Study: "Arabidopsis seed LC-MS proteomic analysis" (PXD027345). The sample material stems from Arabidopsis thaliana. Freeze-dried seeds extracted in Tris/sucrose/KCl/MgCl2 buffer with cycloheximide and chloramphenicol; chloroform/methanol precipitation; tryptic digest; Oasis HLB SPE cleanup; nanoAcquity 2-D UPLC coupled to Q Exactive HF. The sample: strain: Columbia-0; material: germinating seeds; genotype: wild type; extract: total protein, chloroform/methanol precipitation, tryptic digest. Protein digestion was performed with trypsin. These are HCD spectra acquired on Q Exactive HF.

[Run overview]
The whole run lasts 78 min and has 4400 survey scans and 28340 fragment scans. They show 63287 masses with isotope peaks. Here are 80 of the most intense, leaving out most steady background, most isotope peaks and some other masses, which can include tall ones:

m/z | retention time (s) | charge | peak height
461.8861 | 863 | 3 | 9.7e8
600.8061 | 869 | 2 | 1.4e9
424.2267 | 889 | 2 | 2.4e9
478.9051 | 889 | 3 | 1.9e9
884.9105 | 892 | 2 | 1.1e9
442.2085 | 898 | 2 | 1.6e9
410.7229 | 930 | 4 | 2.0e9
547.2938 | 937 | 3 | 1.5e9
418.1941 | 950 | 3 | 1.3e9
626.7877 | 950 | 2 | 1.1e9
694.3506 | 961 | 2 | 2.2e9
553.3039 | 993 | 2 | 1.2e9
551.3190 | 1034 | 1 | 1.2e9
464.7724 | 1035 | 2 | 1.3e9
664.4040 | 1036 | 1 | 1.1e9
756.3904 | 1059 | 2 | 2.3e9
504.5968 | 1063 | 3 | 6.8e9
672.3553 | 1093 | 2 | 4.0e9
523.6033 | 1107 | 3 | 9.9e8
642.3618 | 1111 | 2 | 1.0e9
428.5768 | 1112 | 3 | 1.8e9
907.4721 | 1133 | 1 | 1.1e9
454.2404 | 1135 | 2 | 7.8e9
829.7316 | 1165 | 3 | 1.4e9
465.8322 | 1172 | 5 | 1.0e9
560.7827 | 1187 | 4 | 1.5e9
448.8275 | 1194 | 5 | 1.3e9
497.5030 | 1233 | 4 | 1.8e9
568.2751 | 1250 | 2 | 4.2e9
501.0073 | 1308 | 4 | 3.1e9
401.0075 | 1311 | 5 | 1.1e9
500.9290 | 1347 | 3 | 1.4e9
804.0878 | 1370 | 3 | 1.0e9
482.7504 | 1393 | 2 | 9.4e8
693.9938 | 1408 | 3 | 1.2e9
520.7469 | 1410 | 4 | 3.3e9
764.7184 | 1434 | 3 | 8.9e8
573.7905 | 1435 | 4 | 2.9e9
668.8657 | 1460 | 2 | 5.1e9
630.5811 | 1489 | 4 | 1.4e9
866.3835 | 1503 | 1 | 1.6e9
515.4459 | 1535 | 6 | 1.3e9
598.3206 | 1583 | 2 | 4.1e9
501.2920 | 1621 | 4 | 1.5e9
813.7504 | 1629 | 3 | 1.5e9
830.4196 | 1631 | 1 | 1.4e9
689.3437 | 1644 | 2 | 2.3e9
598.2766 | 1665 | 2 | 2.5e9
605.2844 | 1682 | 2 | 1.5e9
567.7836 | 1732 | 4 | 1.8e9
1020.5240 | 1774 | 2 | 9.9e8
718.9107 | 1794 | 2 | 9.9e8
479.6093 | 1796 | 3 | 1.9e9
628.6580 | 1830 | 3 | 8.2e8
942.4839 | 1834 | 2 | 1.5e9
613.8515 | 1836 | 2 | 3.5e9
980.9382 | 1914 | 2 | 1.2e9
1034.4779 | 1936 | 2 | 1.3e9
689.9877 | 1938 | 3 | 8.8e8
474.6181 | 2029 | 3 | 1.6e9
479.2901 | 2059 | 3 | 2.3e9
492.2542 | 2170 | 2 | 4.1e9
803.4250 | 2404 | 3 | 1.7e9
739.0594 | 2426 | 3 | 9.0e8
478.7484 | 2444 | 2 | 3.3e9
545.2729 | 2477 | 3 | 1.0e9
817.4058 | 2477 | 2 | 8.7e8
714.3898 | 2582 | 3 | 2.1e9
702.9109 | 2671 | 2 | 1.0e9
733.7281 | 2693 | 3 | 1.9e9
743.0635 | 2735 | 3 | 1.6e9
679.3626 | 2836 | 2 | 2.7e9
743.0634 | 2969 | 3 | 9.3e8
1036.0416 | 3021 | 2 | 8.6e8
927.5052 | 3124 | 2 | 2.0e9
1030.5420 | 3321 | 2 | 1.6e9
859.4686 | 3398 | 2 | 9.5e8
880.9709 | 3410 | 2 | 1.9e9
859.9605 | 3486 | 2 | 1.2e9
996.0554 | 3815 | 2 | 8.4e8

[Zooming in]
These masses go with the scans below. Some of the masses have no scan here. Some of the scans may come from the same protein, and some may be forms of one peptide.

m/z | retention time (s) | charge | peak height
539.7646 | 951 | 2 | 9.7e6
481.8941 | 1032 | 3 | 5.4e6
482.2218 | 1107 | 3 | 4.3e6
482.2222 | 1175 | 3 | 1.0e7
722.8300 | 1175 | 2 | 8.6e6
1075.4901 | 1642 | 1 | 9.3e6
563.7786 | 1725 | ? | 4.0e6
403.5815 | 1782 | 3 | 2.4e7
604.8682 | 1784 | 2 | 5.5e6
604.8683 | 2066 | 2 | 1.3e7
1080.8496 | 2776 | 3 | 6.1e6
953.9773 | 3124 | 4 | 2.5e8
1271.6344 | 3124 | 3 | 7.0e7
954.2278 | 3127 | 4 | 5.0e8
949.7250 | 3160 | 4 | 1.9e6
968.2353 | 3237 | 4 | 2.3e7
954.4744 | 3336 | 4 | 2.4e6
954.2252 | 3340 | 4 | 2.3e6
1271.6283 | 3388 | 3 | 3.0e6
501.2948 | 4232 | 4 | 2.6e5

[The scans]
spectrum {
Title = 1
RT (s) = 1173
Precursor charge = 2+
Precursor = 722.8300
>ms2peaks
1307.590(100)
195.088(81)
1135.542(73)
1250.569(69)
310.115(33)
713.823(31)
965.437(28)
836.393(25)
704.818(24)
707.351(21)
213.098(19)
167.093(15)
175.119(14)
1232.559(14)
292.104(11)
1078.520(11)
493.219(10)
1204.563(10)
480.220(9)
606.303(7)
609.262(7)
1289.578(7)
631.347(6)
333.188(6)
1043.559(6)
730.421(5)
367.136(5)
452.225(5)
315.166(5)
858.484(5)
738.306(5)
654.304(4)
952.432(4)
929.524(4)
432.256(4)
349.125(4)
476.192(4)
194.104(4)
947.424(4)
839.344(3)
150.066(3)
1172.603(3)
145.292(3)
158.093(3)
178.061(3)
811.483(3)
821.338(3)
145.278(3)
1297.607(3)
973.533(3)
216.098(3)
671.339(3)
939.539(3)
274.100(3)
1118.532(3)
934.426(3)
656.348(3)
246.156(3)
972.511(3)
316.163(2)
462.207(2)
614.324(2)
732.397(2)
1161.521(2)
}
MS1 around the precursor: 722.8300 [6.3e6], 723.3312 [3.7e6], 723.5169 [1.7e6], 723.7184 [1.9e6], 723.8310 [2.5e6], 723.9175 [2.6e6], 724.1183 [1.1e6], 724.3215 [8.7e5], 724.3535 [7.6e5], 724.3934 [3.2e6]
Candidates:
- HGN[+0.9840]GLEETIC[+57.0215]SAR	0.99
Assigned peaks: 1307.590 (y12); 195.088 (b2); 1135.542 (y10); 1250.569 (y11); 310.115 (b3); 713.823 (precursor-H2O^2); 965.437 (y8); 836.393 (y7); 707.351 (y6); 167.093 (a2); 175.119 (y1); 1232.559 (y11-H2O); 292.104 (b3-H2O); 1078.520 (y9); 493.219 (y4); 480.220 (b5); 606.303 (y5); 609.262 (b6); 1289.578 (y12-H2O); 333.188 (y3); 367.136 (b4); 452.225 (a5); 738.306 (b7); 654.304 (y12^2); 952.432 (b9); 349.125 (b4-H2O); 476.192 (y4-NH3); 947.424 (y8-H2O); 158.093 (y1-NH3); 821.338 (b8-H2O); 934.426 (b9-H2O); 246.156 (y2); 316.163 (y3-NH3); 462.207 (b5-H2O)

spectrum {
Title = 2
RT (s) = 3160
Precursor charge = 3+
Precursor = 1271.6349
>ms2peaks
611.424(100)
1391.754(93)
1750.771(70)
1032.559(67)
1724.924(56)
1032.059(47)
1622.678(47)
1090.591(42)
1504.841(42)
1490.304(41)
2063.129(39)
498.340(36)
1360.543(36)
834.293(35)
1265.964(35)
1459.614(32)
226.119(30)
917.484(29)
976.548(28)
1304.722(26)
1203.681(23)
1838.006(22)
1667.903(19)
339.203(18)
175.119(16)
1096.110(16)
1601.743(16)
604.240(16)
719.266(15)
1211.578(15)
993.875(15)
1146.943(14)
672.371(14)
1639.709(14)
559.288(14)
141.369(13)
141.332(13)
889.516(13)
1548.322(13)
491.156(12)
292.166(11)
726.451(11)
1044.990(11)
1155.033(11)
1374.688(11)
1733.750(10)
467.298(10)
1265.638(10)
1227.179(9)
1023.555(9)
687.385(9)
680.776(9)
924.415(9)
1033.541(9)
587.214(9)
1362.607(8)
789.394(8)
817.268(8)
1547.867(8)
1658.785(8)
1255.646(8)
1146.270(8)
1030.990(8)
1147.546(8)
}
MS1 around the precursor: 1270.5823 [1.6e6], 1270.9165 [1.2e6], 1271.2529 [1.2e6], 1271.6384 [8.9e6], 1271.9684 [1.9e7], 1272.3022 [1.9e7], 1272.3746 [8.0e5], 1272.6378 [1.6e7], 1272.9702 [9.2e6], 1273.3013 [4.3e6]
Candidates:
- C[+57.0215]TDNLDDPSRADVYKPQLGYISTLNSYDLPILR	0.99
Assigned peaks: 611.424 (y5); 1391.754 (y12); 1750.771 (b15); 1032.559 (y18^2+i); 1724.924 (y15); 1032.059 (y18^2); 1622.678 (b14); 1090.591 (y9); 1504.841 (y13); 1490.304 (y26^2); 2063.129 (y18); 498.340 (y4); 1360.543 (b12); 834.293 (b7); 1265.964 (precursor-NH3^3); 1459.614 (b13); 226.119 (internal PQ); 976.548 (y8); 1304.722 (y11); 1203.681 (y10); 1838.006 (y16); 1667.903 (y14); 339.203 (internal PQL); 175.119 (y1); 1096.110 (y19^2); 1601.743 (b28^2); 604.240 (b5); 719.266 (b6); 1211.578 (b21^2); 672.371 (internal PQLGYI); 559.288 (internal PQLGY); 889.516 (y7); 491.156 (b4); 292.166 (internal YK); 726.451 (y6); 1044.990 (b18^2); 1155.033 (b20^2); 1733.750 (b15-NH3); 467.298 (internal KPQL); 1265.638 (precursor-H2O^3); 1227.179 (y21^2); 1023.555 (y18-NH3^2); 680.776 (b12^2); 924.415 (b16^2); 587.214 (b5-NH3); 817.268 (b7-NH3); 1146.270 (y30^3)

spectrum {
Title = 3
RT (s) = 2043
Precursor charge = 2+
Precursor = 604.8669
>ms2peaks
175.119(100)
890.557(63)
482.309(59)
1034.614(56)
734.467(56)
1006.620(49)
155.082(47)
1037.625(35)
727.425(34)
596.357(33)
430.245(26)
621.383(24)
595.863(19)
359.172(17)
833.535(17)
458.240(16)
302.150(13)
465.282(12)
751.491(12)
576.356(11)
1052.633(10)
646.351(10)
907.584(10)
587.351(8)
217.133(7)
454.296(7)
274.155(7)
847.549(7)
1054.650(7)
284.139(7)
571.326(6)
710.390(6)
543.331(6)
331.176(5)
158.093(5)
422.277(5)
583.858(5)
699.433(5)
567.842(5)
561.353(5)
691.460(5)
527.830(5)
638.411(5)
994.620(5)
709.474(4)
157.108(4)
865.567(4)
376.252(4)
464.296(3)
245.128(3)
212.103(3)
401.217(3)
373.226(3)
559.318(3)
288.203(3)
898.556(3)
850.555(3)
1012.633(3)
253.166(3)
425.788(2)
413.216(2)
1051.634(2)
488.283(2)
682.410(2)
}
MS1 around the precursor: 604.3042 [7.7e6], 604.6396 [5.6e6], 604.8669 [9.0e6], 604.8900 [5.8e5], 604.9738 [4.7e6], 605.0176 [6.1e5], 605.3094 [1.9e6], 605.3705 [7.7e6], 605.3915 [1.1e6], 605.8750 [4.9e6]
Candidates:
- GPFGVIRPPLR	0.99
Assigned peaks: 175.119 (y1); 890.557 (y8-NH3); 482.309 (y4); 1034.614 (b10); 734.467 (y6-NH3); 1006.620 (a10); 155.082 (b2); 1037.625 (y9-NH3); 727.425 (b7); 596.357 (precursor-NH3^2); 430.245 (a5); 621.383 (y5-NH3); 595.863 (precursor-H2O^2); 359.172 (b4); 833.535 (y7-NH3); 458.240 (b5); 302.150 (b3); 465.282 (y4-NH3); 751.491 (y6); 576.356 (y10^2); 907.584 (y8); 217.133 (internal PF-CO); 454.296 (y8^2); 274.155 (a3); 1054.650 (y9); 284.139 (b3-H2O); 571.326 (b6); 543.331 (a6); 331.176 (a4); 158.093 (y1-NH3); 699.433 (a7); 567.842 (y10-NH3^2); 527.830 (y9^2); 638.411 (y5); 157.108 (y1-H2O); 376.252 (y6^2); 464.296 (y4-H2O); 245.128 (internal PF); 401.217 (internal PFGV); 288.203 (y2); 850.555 (y7); 425.788 (y7^2)

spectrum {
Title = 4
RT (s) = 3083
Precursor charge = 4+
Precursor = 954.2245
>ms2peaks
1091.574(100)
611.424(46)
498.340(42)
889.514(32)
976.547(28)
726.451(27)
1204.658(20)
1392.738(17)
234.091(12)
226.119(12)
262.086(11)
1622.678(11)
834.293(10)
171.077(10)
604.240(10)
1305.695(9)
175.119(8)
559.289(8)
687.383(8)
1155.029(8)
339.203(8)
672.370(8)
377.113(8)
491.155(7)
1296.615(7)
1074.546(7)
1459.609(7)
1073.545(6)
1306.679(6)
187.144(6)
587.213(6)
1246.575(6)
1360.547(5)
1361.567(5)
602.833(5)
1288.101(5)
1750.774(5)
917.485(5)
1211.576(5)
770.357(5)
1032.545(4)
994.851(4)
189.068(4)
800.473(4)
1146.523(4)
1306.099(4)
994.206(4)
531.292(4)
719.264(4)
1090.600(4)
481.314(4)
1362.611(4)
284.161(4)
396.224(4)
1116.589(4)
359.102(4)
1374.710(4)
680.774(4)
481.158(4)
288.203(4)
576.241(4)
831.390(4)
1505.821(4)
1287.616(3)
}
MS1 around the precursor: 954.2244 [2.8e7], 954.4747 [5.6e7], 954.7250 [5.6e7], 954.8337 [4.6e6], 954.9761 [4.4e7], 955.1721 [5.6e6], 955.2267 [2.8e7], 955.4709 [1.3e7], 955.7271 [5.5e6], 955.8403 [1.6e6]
Compared with scan 2, this peptide measures about 0.99 Da heavier. Shared peaks include that scan's b20^2, b21^2, y1, y4, y5, y6, y7 and y8. Moved by the same mass: scan 2's y9 to 1091.574, y10 to 1204.658, y11 to 1305.695, y12 to 1392.738, y13 to 1505.821.
Candidates:
- C[+57.0215]TDNLDDPSRADVYKPQLGYISTLN[+0.9840]SYDLPILR	0.99
Assigned peaks: 1091.574 (y9); 611.424 (y5); 498.340 (y4); 889.514 (y7); 976.547 (y8); 726.451 (y6); 1204.658 (y10); 1392.738 (y12); 234.091 (a2); 226.119 (internal PQ); 262.086 (b2); 1622.678 (b14); 834.293 (b7); 604.240 (b5); 1305.695 (y11); 175.119 (y1); 559.289 (internal PQLGY); 1155.029 (b20^2); 339.203 (internal PQL); 672.370 (internal PQLGYI); 377.113 (b3); 491.155 (b4); 1296.615 (b23-H2O^2); 1074.546 (y9-NH3); 1459.609 (b13); 587.213 (b5-NH3); 1246.575 (b22-NH3^2); 1360.547 (b12); 602.833 (y10^2); 1750.774 (b15); 1211.576 (b21^2); 770.357 (b20^3); 1146.523 (b20-NH3^2); 994.206 (y26^3); 719.264 (b6); 481.314 (y4-NH3); 396.224 (internal PQLG); 359.102 (b3-H2O); 680.774 (b12^2); 481.158 (internal N[+0.9840]SYD); 288.203 (y2); 576.241 (a5); 1505.821 (y13)

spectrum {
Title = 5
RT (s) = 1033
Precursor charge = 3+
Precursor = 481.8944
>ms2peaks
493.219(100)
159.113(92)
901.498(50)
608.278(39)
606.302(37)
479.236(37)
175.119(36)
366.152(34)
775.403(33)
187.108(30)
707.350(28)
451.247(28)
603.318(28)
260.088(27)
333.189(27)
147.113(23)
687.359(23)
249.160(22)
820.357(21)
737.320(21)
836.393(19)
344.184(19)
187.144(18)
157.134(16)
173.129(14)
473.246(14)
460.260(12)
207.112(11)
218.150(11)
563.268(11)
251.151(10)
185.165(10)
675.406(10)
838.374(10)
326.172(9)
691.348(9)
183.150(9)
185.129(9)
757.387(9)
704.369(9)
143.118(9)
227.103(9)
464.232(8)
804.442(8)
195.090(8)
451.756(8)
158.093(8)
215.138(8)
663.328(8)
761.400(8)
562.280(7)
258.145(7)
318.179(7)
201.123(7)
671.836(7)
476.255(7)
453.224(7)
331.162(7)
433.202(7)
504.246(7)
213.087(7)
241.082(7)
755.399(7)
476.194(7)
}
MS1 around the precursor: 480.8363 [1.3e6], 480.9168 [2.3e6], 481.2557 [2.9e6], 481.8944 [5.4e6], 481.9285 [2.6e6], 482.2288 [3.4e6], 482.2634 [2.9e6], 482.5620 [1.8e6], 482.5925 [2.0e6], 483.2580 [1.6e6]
Against scan 1, the neutral mass is about 0.98 Da lighter. Shared peaks include that scan's b2, y1, y3, y4, y5, y6 and y7. Shifted by that mass: scan 1's b4 to 366.152, b5 to 479.236, b6 to 608.278, b7 to 737.320.
Candidates:
- HGNGLEETIC[+57.0215]SAR	0.99
Assigned peaks: 493.219 (y4); 608.278 (b6); 606.302 (y5); 479.236 (b5); 175.119 (y1); 366.152 (b4); 707.350 (y6); 333.189 (y3); 820.357 (b8-H2O); 737.320 (b7); 836.393 (y7); 344.184 (internal ETI); 838.374 (b8); 326.172 (internal ETI-H2O); 195.090 (b2); 158.093 (y1-NH3); 476.194 (y4-NH3)

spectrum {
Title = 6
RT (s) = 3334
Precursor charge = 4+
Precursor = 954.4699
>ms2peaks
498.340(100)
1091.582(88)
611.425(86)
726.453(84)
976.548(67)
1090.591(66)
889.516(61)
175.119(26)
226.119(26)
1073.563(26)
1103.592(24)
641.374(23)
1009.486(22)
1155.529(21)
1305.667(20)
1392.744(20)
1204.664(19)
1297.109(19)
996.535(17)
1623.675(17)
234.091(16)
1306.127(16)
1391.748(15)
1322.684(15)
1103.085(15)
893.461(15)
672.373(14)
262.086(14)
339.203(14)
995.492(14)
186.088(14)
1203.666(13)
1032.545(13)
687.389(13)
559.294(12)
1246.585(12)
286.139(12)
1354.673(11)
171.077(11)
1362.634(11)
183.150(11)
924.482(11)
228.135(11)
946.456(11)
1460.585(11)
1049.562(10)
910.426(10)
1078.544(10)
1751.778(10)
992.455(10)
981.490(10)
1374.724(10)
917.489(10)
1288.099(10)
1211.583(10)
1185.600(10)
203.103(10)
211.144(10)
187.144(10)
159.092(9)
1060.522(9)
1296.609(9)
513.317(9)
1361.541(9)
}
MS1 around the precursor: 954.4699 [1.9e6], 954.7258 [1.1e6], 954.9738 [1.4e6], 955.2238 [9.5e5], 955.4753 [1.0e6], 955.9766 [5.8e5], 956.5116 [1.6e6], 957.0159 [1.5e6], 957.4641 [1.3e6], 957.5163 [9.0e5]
Compared with scan 4, the neutral mass is about 0.98 Da heavier. Shared peaks include that scan's y4, y5, y6, y7, y8, y9, y10 and y12. Shifted by that mass, divided by the ion's charge: that scan's b12 to 1361.541, b13 to 1460.585, b14 to 1623.675, b15 to 1751.778, b20^2 to 1155.529.
Candidates:
- C[+57.0215]TDN[+0.9840]LDDPSRADVYKPQLGYISTLN[+0.9840]SYDLPILR	0.70
- C[+57.0215]TDN[+0.9840]LDDPSRADVYKPQLGYISTLNSYDLPILR with an M+1 precursor	0.05
Deamidation and a 13C precursor both add about 1 Da.
Assigned peaks (best match): 498.340 (y4); 1091.582 (y9); 611.425 (y5); 726.453 (y6); 976.548 (y8); 889.516 (y7); 175.119 (y1); 226.119 (internal PQ); 1073.563 (y9-H2O); 1155.529 (b20^2); 1392.744 (y12); 1204.664 (y10); 1297.109 (b23-H2O^2); 1623.675 (b14); 234.091 (a2); 1306.127 (b23^2); 672.373 (internal PQLGYI); 262.086 (b2); 339.203 (internal PQL); 1032.545 (y18^2); 1246.585 (b22-H2O^2); 286.139 (internal ADV); 1362.634 (b24^2); 183.150 (internal LP-CO); 1460.585 (b13); 1751.778 (b15); 1374.724 (y12-H2O); 211.144 (internal LP); 1361.541 (b12)

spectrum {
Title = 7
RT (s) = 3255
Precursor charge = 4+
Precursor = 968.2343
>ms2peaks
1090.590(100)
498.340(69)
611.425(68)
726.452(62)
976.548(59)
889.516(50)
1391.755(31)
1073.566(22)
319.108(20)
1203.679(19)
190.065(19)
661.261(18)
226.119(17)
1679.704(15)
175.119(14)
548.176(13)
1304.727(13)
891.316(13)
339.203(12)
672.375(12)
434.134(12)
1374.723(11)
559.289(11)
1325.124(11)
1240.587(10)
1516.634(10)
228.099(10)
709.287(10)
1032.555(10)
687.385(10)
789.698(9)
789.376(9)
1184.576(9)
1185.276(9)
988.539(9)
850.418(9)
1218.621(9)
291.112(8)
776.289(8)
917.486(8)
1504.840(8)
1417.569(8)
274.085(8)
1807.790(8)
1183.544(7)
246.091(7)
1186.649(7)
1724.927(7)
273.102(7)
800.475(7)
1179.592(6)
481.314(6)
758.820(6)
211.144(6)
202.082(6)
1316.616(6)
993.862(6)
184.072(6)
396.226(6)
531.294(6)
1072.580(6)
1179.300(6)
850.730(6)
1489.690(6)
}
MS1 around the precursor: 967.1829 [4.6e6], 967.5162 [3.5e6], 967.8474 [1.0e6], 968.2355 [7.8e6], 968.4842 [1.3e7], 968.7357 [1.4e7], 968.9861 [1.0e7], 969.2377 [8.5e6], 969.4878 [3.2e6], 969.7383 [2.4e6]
Compared with scan 2, this peptide measures about 57.03 Da heavier. Recurring here: that scan's y7, y8, y9, y10, y11, y12, y13 and y15. Shifted by that mass: scan 2's b4 to 548.176, b5 to 661.261, b6 to 776.289, b7 to 891.316, b12 to 1417.569.
Candidates:
- [+57.0215]-C[+57.0215]TDNLDDPSRADVYKPQLGYISTLNSYDLPILR	0.75
Assigned peaks: 1090.590 (y9); 498.340 (y4); 611.425 (y5); 726.452 (y6); 976.548 (y8); 889.516 (y7); 1391.755 (y12); 1073.566 (y9-NH3); 319.108 (b2); 1203.679 (y10); 190.065 (a1); 661.261 (b5); 226.119 (internal PQ); 1679.704 (b14); 175.119 (y1); 548.176 (b4); 1304.727 (y11); 891.316 (b7); 339.203 (internal PQL); 672.375 (internal PQLGYI); 434.134 (b3); 1374.723 (y12-NH3); 559.289 (internal PQLGY); 1325.124 (b23-H2O^2); 1516.634 (b13); 709.287 (b12^2); 291.112 (a2); 776.289 (b6); 1504.840 (y13); 1417.569 (b12); 1807.790 (b15); 1183.544 (b20^2); 1186.649 (y10-NH3); 1724.927 (y15); 481.314 (y4-NH3); 758.820 (b13^2); 211.144 (internal LP); 202.082 (internal NS); 993.862 (y26^3); 184.072 (internal NS-H2O); 396.226 (internal PQLG); 1072.580 (y9-H2O)

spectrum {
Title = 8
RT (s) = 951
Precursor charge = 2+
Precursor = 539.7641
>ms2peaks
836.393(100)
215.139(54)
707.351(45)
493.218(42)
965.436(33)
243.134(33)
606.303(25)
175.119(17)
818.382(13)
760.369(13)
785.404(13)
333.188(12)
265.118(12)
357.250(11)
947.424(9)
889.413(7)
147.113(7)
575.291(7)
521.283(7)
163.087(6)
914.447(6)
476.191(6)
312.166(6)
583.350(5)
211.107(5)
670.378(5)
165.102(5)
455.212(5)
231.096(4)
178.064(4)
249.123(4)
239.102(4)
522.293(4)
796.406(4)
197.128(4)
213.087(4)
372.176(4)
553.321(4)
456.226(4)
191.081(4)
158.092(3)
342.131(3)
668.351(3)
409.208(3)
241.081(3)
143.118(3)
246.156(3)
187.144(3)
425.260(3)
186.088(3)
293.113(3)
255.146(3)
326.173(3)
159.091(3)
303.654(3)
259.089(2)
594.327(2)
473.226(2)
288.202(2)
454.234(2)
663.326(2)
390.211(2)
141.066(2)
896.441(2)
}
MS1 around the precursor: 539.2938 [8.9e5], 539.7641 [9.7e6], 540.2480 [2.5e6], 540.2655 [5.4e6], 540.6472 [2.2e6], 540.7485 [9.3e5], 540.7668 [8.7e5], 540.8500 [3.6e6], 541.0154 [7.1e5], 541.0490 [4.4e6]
Compared with scan 5, this peptide measures about 365.15 Da lighter. Shared peaks include scan 5's y1, y3, y4, y5, y6 and y7. Moved by the same mass: scan 5's b6 to 243.134 (b2 here), b7 to 372.176 (b3 here), b8 to 473.226 (b4 here).
Candidates:
- LEETIC[+57.0215]SAR	0.99
Assigned peaks: 836.393 (y7); 215.139 (a2); 707.351 (y6); 493.218 (y4); 965.436 (y8); 243.134 (b2); 606.303 (y5); 175.119 (y1); 818.382 (y7-H2O); 333.188 (y3); 947.424 (y8-H2O); 476.191 (y4-NH3); 455.212 (b4-H2O); 231.096 (internal ET); 213.087 (internal ET-H2O); 372.176 (b3); 158.092 (y1-NH3); 246.156 (y2); 303.654 (y5^2); 473.226 (b4)

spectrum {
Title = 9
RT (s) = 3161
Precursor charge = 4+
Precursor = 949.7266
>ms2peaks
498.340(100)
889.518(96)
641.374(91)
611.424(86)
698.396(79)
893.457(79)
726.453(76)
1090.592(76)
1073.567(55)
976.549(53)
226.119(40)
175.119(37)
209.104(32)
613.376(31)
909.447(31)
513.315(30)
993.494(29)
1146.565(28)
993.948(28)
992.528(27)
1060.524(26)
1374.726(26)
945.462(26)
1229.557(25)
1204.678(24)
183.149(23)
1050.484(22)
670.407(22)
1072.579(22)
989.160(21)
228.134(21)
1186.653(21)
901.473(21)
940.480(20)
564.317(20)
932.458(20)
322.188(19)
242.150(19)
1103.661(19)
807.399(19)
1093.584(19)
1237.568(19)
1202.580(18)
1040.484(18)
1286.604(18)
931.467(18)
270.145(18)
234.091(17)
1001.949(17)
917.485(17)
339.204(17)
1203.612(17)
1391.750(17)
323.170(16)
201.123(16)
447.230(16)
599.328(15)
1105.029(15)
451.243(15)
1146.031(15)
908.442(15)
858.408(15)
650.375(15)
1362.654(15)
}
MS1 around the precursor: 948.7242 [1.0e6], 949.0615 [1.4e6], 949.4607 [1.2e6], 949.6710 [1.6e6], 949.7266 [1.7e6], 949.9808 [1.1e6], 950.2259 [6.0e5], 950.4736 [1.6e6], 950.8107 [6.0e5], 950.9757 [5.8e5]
Candidates:
- C[+57.0215]TDNLDDPSRADVYKPQLGYISTLN[-17.0265]SYDLPILR	0.20
- C[+57.0215]TDN[-17.0265]LDDPSRADVYKPQLGYISTLNSYDLPILR	0.10
- C[+57.0215]TDNLDDPSRADVYKPQ[-17.0265]LGYISTLNSYDLPILR	0.05
Positional isomers that this scan does not fully resolve.
Assigned peaks (best match): 498.340 (y4); 889.518 (y7); 611.424 (y5); 726.453 (y6); 1073.567 (y9); 976.549 (y8); 175.119 (y1); 1374.726 (y12); 945.462 (precursor-NH3^4); 1186.653 (y10); 1202.580 (b21-H2O^2); 234.091 (a2); 339.204 (internal PQL); 1146.031 (b20-H2O^2); 908.442 (b24^3)

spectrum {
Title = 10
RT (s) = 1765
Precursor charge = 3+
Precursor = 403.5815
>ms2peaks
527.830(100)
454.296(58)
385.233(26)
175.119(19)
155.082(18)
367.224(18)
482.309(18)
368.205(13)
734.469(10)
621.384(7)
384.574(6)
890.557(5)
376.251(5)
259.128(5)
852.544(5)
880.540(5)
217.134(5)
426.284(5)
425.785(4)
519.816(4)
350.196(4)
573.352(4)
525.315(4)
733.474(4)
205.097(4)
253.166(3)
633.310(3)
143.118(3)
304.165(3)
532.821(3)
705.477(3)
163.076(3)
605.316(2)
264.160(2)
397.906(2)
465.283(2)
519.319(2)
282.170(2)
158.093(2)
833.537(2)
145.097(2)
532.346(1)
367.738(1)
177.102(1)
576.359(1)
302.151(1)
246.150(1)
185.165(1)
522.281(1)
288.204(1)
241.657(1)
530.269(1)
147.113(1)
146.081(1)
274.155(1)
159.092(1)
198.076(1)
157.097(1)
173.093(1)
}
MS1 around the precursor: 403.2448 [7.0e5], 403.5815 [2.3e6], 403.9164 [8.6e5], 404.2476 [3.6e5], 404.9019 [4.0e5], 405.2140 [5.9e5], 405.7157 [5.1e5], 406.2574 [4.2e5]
Same neutral mass as scan 3, in a different charge state, but 5 min earlier. The peaks in common include that scan's y1, y2, y4, y6^2, y7^2, y8^2, y9^2 and y10^2.
Candidates:
- GPFGVIRPPLR	0.99
Assigned peaks: 527.830 (y9^2); 454.296 (y8^2); 175.119 (y1); 155.082 (b2); 482.309 (y4); 734.469 (y6-NH3); 621.384 (y5-NH3); 384.574 (y10^3); 890.557 (y8-NH3); 376.251 (y6^2); 426.284 (internal GVIR); 425.785 (y7^2); 205.097 (internal FG); 304.165 (internal FGV); 397.906 (precursor-NH3^3); 465.283 (y4-NH3); 519.319 (y9-NH3^2); 158.093 (y1-NH3); 833.537 (y7-NH3); 367.738 (y6-NH3^2); 177.102 (internal FG-CO); 576.359 (y10^2); 302.151 (b3); 288.204 (y2); 241.657 (y4^2); 274.155 (a3); 157.097 (internal GV)

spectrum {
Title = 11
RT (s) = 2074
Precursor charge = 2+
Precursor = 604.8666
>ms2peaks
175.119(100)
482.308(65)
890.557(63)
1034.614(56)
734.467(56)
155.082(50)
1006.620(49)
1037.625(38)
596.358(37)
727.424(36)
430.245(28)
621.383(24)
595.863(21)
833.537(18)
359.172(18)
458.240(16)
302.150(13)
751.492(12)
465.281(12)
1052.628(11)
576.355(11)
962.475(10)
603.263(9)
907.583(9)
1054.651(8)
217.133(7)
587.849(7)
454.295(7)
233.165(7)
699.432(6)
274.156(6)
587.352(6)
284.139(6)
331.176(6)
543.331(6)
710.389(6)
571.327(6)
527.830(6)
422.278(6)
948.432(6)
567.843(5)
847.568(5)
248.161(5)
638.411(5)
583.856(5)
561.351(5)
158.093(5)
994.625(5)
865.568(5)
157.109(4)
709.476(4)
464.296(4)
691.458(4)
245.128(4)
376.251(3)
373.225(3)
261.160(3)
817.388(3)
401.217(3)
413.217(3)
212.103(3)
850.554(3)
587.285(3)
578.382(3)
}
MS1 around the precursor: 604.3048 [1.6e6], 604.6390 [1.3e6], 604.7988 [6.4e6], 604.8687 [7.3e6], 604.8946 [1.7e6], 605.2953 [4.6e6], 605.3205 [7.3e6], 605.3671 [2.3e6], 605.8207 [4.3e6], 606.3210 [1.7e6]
Same precursor as scan 3. Shared peaks include scan 3's y6, y6^2, y7, y8, y8^2, y9, y9^2 and y10^2.
Candidates:
- GPFGVIRPPLR	0.99
Assigned peaks: 175.119 (y1); 482.308 (y4); 890.557 (y8-NH3); 1034.614 (b10); 734.467 (y6-NH3); 155.082 (b2); 1006.620 (a10); 1037.625 (y9-NH3); 596.358 (precursor-NH3^2); 727.424 (b7); 430.245 (a5); 621.383 (y5-NH3); 595.863 (precursor-H2O^2); 833.537 (y7-NH3); 359.172 (b4); 458.240 (b5); 302.150 (b3); 751.492 (y6); 465.281 (y4-NH3); 576.355 (y10^2); 907.583 (y8); 1054.651 (y9); 217.133 (internal PF-CO); 454.295 (y8^2); 699.432 (a7); 274.156 (a3); 284.139 (b3-H2O); 331.176 (a4); 543.331 (a6); 571.327 (b6); 527.830 (y9^2); 567.843 (y10-NH3^2); 638.411 (y5); 158.093 (y1-NH3); 157.109 (y1-H2O); 464.296 (y4-H2O); 245.128 (internal PF); 376.251 (y6^2); 401.217 (internal PFGV); 850.554 (y7)

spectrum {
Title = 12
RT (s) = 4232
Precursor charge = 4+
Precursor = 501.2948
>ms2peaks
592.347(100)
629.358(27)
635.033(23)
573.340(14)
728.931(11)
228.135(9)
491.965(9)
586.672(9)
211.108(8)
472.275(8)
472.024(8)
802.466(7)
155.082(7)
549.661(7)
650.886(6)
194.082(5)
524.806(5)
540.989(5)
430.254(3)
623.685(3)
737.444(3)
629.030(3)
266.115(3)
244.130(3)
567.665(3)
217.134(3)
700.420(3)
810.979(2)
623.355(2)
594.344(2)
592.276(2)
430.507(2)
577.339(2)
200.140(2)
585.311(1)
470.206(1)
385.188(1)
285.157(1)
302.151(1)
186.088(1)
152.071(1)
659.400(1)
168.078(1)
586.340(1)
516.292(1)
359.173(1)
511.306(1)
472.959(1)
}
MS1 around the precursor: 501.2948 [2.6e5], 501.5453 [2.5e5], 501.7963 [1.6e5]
Candidates:
- VQGPFGVIRPPLRGQRPQ	0.99
Assigned peaks: 592.347 (y16^3); 635.033 (y17^3); 573.340 (y15^3); 728.931 (b14-H2O^2); 228.135 (b2); 491.965 (y13^3); 211.108 (b2-NH3); 802.466 (y14-NH3^2); 155.082 (internal GP); 650.886 (y11-NH3^2); 524.806 (y9^2); 540.989 (y14^3); 430.254 (y15^4); 737.444 (y13^2); 244.130 (y2); 700.420 (b13-H2O^2); 810.979 (y14^2); 594.344 (y10-NH3^2); 430.507 (y15^4+i); 200.140 (a2); 585.311 (y5); 285.157 (b3); 302.151 (internal GPF); 186.088 (internal QG); 659.400 (y11^2); 516.292 (y9-NH3^2); 359.173 (internal GPFG); 472.959 (y12^3)

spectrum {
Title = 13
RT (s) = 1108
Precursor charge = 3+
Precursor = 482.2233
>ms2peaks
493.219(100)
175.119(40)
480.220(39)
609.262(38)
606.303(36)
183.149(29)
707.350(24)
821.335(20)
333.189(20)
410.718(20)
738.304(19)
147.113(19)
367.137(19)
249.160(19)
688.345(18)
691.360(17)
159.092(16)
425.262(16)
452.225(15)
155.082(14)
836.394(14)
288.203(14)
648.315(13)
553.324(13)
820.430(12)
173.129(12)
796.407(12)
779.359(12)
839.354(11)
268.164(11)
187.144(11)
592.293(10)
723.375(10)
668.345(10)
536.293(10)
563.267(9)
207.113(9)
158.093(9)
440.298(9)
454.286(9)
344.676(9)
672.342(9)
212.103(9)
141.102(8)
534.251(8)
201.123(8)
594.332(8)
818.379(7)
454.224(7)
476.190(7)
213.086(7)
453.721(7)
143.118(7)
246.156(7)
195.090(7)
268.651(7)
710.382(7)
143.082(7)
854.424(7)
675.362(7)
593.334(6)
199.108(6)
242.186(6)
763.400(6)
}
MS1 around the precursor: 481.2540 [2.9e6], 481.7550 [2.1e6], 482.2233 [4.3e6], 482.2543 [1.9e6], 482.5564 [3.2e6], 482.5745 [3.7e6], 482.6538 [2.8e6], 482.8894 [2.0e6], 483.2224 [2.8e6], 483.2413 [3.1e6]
Same neutral mass as scan 1, at another charge. Recurring here: that scan's b7, y1, y2, y3, y4, y5, y6 and y7.
Candidates:
- HGN[+0.9840]GLEETIC[+57.0215]SAR	0.95
Assigned peaks: 493.219 (y4); 175.119 (y1); 480.220 (b5); 609.262 (b6); 606.303 (y5); 707.350 (y6); 821.335 (b8-H2O); 333.189 (y3); 738.304 (b7); 367.137 (b4); 452.225 (a5); 836.394 (y7); 839.354 (b8); 158.093 (y1-NH3); 818.379 (y7-H2O); 476.190 (y4-NH3); 246.156 (y2); 195.090 (b2)

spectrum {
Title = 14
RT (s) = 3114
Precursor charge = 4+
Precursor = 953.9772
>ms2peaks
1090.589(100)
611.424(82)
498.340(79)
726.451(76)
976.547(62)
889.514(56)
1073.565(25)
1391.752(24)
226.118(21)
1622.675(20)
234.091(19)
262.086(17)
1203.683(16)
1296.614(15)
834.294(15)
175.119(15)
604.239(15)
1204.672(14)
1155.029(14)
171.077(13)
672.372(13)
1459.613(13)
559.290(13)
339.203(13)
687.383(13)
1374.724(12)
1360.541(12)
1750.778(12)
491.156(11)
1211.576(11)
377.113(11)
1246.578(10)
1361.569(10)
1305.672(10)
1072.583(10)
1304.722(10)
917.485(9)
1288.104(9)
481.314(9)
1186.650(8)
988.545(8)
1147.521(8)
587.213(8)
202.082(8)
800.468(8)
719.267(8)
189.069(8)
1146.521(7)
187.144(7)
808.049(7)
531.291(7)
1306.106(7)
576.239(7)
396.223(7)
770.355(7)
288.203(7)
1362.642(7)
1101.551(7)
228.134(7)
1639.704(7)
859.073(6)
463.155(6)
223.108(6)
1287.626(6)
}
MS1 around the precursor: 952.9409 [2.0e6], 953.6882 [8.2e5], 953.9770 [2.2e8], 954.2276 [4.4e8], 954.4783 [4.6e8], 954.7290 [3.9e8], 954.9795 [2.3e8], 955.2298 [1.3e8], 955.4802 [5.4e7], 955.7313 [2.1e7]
Same neutral mass as scan 2, at another charge. Shared peaks include scan 2's y5, y6, y7, y8, y9, y10, y11 and y12.
Candidates:
- C[+57.0215]TDNLDDPSRADVYKPQLGYISTLNSYDLPILR	0.99
Assigned peaks: 1090.589 (y9); 611.424 (y5); 498.340 (y4); 726.451 (y6); 976.547 (y8); 889.514 (y7); 1073.565 (y9-NH3); 1391.752 (y12); 226.118 (internal PQ); 1622.675 (b14); 234.091 (a2); 262.086 (b2); 1203.683 (y10); 1296.614 (b23-H2O^2); 834.294 (b7); 175.119 (y1); 604.239 (b5); 1155.029 (b20^2); 672.372 (internal PQLGYI); 1459.613 (b13); 559.290 (internal PQLGY); 339.203 (internal PQL); 1374.724 (y12-NH3); 1360.541 (b12); 1750.778 (b15); 491.156 (b4); 1211.576 (b21^2); 377.113 (b3); 1246.578 (b22-NH3^2); 1072.583 (y9-H2O); 1304.722 (y11); 481.314 (y4-NH3); 1186.650 (y10-NH3); 587.213 (b5-NH3); 202.082 (internal NS); 719.267 (b6); 1146.521 (b20-NH3^2); 808.049 (b21^3); 396.223 (internal PQLG); 770.355 (b20^3); 288.203 (y2); 228.134 (internal NL)

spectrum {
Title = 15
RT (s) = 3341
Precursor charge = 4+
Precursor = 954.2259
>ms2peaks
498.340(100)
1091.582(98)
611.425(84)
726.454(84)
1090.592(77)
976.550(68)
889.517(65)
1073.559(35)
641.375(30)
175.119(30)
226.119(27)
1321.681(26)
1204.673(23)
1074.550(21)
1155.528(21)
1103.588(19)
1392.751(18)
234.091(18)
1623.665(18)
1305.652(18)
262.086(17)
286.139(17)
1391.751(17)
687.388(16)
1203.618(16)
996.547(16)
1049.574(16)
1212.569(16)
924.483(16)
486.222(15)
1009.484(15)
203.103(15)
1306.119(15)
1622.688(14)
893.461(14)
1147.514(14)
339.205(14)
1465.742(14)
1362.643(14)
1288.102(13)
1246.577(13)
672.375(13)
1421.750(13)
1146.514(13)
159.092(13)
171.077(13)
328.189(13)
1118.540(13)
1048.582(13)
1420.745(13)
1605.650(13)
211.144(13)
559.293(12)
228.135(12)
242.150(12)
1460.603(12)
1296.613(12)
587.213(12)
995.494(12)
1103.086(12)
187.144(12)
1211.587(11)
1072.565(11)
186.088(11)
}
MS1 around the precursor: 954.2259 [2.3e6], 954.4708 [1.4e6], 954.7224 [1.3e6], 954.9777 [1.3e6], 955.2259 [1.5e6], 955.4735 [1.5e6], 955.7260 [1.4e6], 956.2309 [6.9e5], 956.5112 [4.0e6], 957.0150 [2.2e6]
Same precursor as scan 4, but 4 min later. A modification may sit on another residue here, which would move the fragments between the two sites. Recurring here: scan 4's b2, y1, y4, y5, y6, y7 and y8.
Candidates:
- C[+57.0215]TDN[+0.9840]LDDPSRADVYKPQLGYISTLNSYDLPILR	0.75
Assigned peaks: 498.340 (y4); 611.425 (y5); 726.454 (y6); 1090.592 (y9); 976.550 (y8); 889.517 (y7); 1073.559 (y9-NH3); 175.119 (y1); 226.119 (internal PQ); 1155.528 (b20^2); 1392.751 (y12+i); 234.091 (a2); 1623.665 (b14); 262.086 (b2); 286.139 (internal ADV); 1391.751 (y12); 339.205 (internal PQL); 1362.643 (b24^2); 1246.577 (b22-H2O^2); 672.375 (internal PQLGYI); 1146.514 (b20-H2O^2); 1605.650 (b14-H2O); 211.144 (internal LP); 559.293 (internal PQLGY); 228.135 (internal LN); 242.150 (internal QL); 1460.603 (b13); 587.213 (b5-H2O)

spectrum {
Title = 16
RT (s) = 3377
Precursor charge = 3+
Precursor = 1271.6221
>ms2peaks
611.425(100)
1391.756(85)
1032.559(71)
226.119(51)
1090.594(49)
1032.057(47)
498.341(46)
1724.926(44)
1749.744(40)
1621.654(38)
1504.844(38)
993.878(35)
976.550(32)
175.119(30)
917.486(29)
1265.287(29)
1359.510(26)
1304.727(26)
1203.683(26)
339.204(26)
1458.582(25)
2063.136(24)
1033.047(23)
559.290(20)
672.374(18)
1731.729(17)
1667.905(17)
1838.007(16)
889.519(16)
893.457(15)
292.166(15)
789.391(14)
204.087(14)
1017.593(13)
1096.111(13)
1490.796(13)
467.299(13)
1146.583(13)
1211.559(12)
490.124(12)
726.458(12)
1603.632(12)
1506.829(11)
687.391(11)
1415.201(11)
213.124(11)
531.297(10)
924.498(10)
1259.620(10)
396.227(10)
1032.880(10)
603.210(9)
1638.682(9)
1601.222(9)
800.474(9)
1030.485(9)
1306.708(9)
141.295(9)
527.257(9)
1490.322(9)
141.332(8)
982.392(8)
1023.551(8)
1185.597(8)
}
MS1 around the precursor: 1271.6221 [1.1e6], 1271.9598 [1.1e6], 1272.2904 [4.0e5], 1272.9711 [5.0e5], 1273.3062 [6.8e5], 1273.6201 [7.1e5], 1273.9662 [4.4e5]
Same neutral mass as scan 14, at another charge, but 4 min later. Recurring here: that scan's y5, y6, y7, y8, y9, y10, y11 and y12.
Candidates:
- C[+57.0215]TDNLDDPSRADVYKPQLGYISTLNSYDLPILR	0.90
Assigned peaks: 611.425 (y5); 1391.756 (y12); 1032.559 (y18^2+i); 226.119 (internal PQ); 1090.594 (y9); 1032.057 (y18^2); 498.341 (y4); 1724.926 (y15); 1504.844 (y13); 976.550 (y8); 175.119 (y1); 1304.727 (y11); 1203.683 (y10); 339.204 (internal PQL); 2063.136 (y18); 559.290 (internal PQLGY); 672.374 (internal PQLGYI); 1667.905 (y14); 1838.007 (y16); 889.519 (y7); 292.166 (internal YK); 1096.111 (y19^2); 467.299 (internal KPQL); 1211.559 (b21^2); 726.458 (y6); 396.227 (internal PQLG); 527.257 (internal PSRAD); 1490.322 (y26^2); 1023.551 (y18-NH3^2)

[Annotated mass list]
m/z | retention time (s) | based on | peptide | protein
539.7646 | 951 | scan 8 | LEETIC[+57.0215]SAR | CRA1
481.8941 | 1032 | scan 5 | HGNGLEETIC[+57.0215]SAR | CRA1
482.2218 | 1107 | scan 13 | HGN[+0.9840]GLEETIC[+57.0215]SAR | CRA1
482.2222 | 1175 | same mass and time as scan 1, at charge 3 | HGN[+0.9840]GLEETIC[+57.0215]SAR | CRA1
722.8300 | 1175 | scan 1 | HGN[+0.9840]GLEETIC[+57.0215]SAR | CRA1
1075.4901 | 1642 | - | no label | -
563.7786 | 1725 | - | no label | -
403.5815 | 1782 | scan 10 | GPFGVIRPPLR | CRA1 (or a close relative)
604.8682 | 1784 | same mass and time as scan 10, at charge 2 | GPFGVIRPPLR | CRA1 (or a close relative)
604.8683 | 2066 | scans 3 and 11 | GPFGVIRPPLR | CRA1 (or a close relative)
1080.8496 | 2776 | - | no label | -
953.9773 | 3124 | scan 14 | C[+57.0215]TDNLDDPSRADVYKPQLGYISTLNSYDLPILR | CRA1
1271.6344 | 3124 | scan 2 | C[+57.0215]TDNLDDPSRADVYKPQLGYISTLNSYDLPILR | CRA1
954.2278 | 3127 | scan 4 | C[+57.0215]TDNLDDPSRADVYKPQLGYISTLN[+0.9840]SYDLPILR | CRA1
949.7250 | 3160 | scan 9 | C[+57.0215]TDNLDDPSRADVYKPQLGYISTLN[-17.0265]SYDLPILR (only a guess) | CRA1, if the peptide is right
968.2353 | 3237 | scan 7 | [+57.0215]-C[+57.0215]TDNLDDPSRADVYKPQLGYISTLNSYDLPILR (uncertain) | CRA1, if the peptide is right
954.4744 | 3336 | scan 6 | C[+57.0215]TDN[+0.9840]LDDPSRADVYKPQLGYISTLN[+0.9840]SYDLPILR (uncertain) | CRA1, if the peptide is right
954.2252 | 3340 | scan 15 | C[+57.0215]TDN[+0.9840]LDDPSRADVYKPQLGYISTLNSYDLPILR (uncertain) | CRA1, if the peptide is right
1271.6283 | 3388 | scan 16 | C[+57.0215]TDNLDDPSRADVYKPQLGYISTLNSYDLPILR | CRA1
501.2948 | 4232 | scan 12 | VQGPFGVIRPPLRGQRPQ | CRA1

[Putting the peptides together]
- Scans 1, 2, 3, 4, 5, 8, 10, 11, 12, 13, 14 and 16: 5 peptides of 12S seed storage protein CRA1 (CRA1, P15455). These scans cover residues 251-268 and 280-325 of its 472 residues. 1 of the peptides could also come from a close relative. Scans 6, 7, 9 and 15 may belong here too.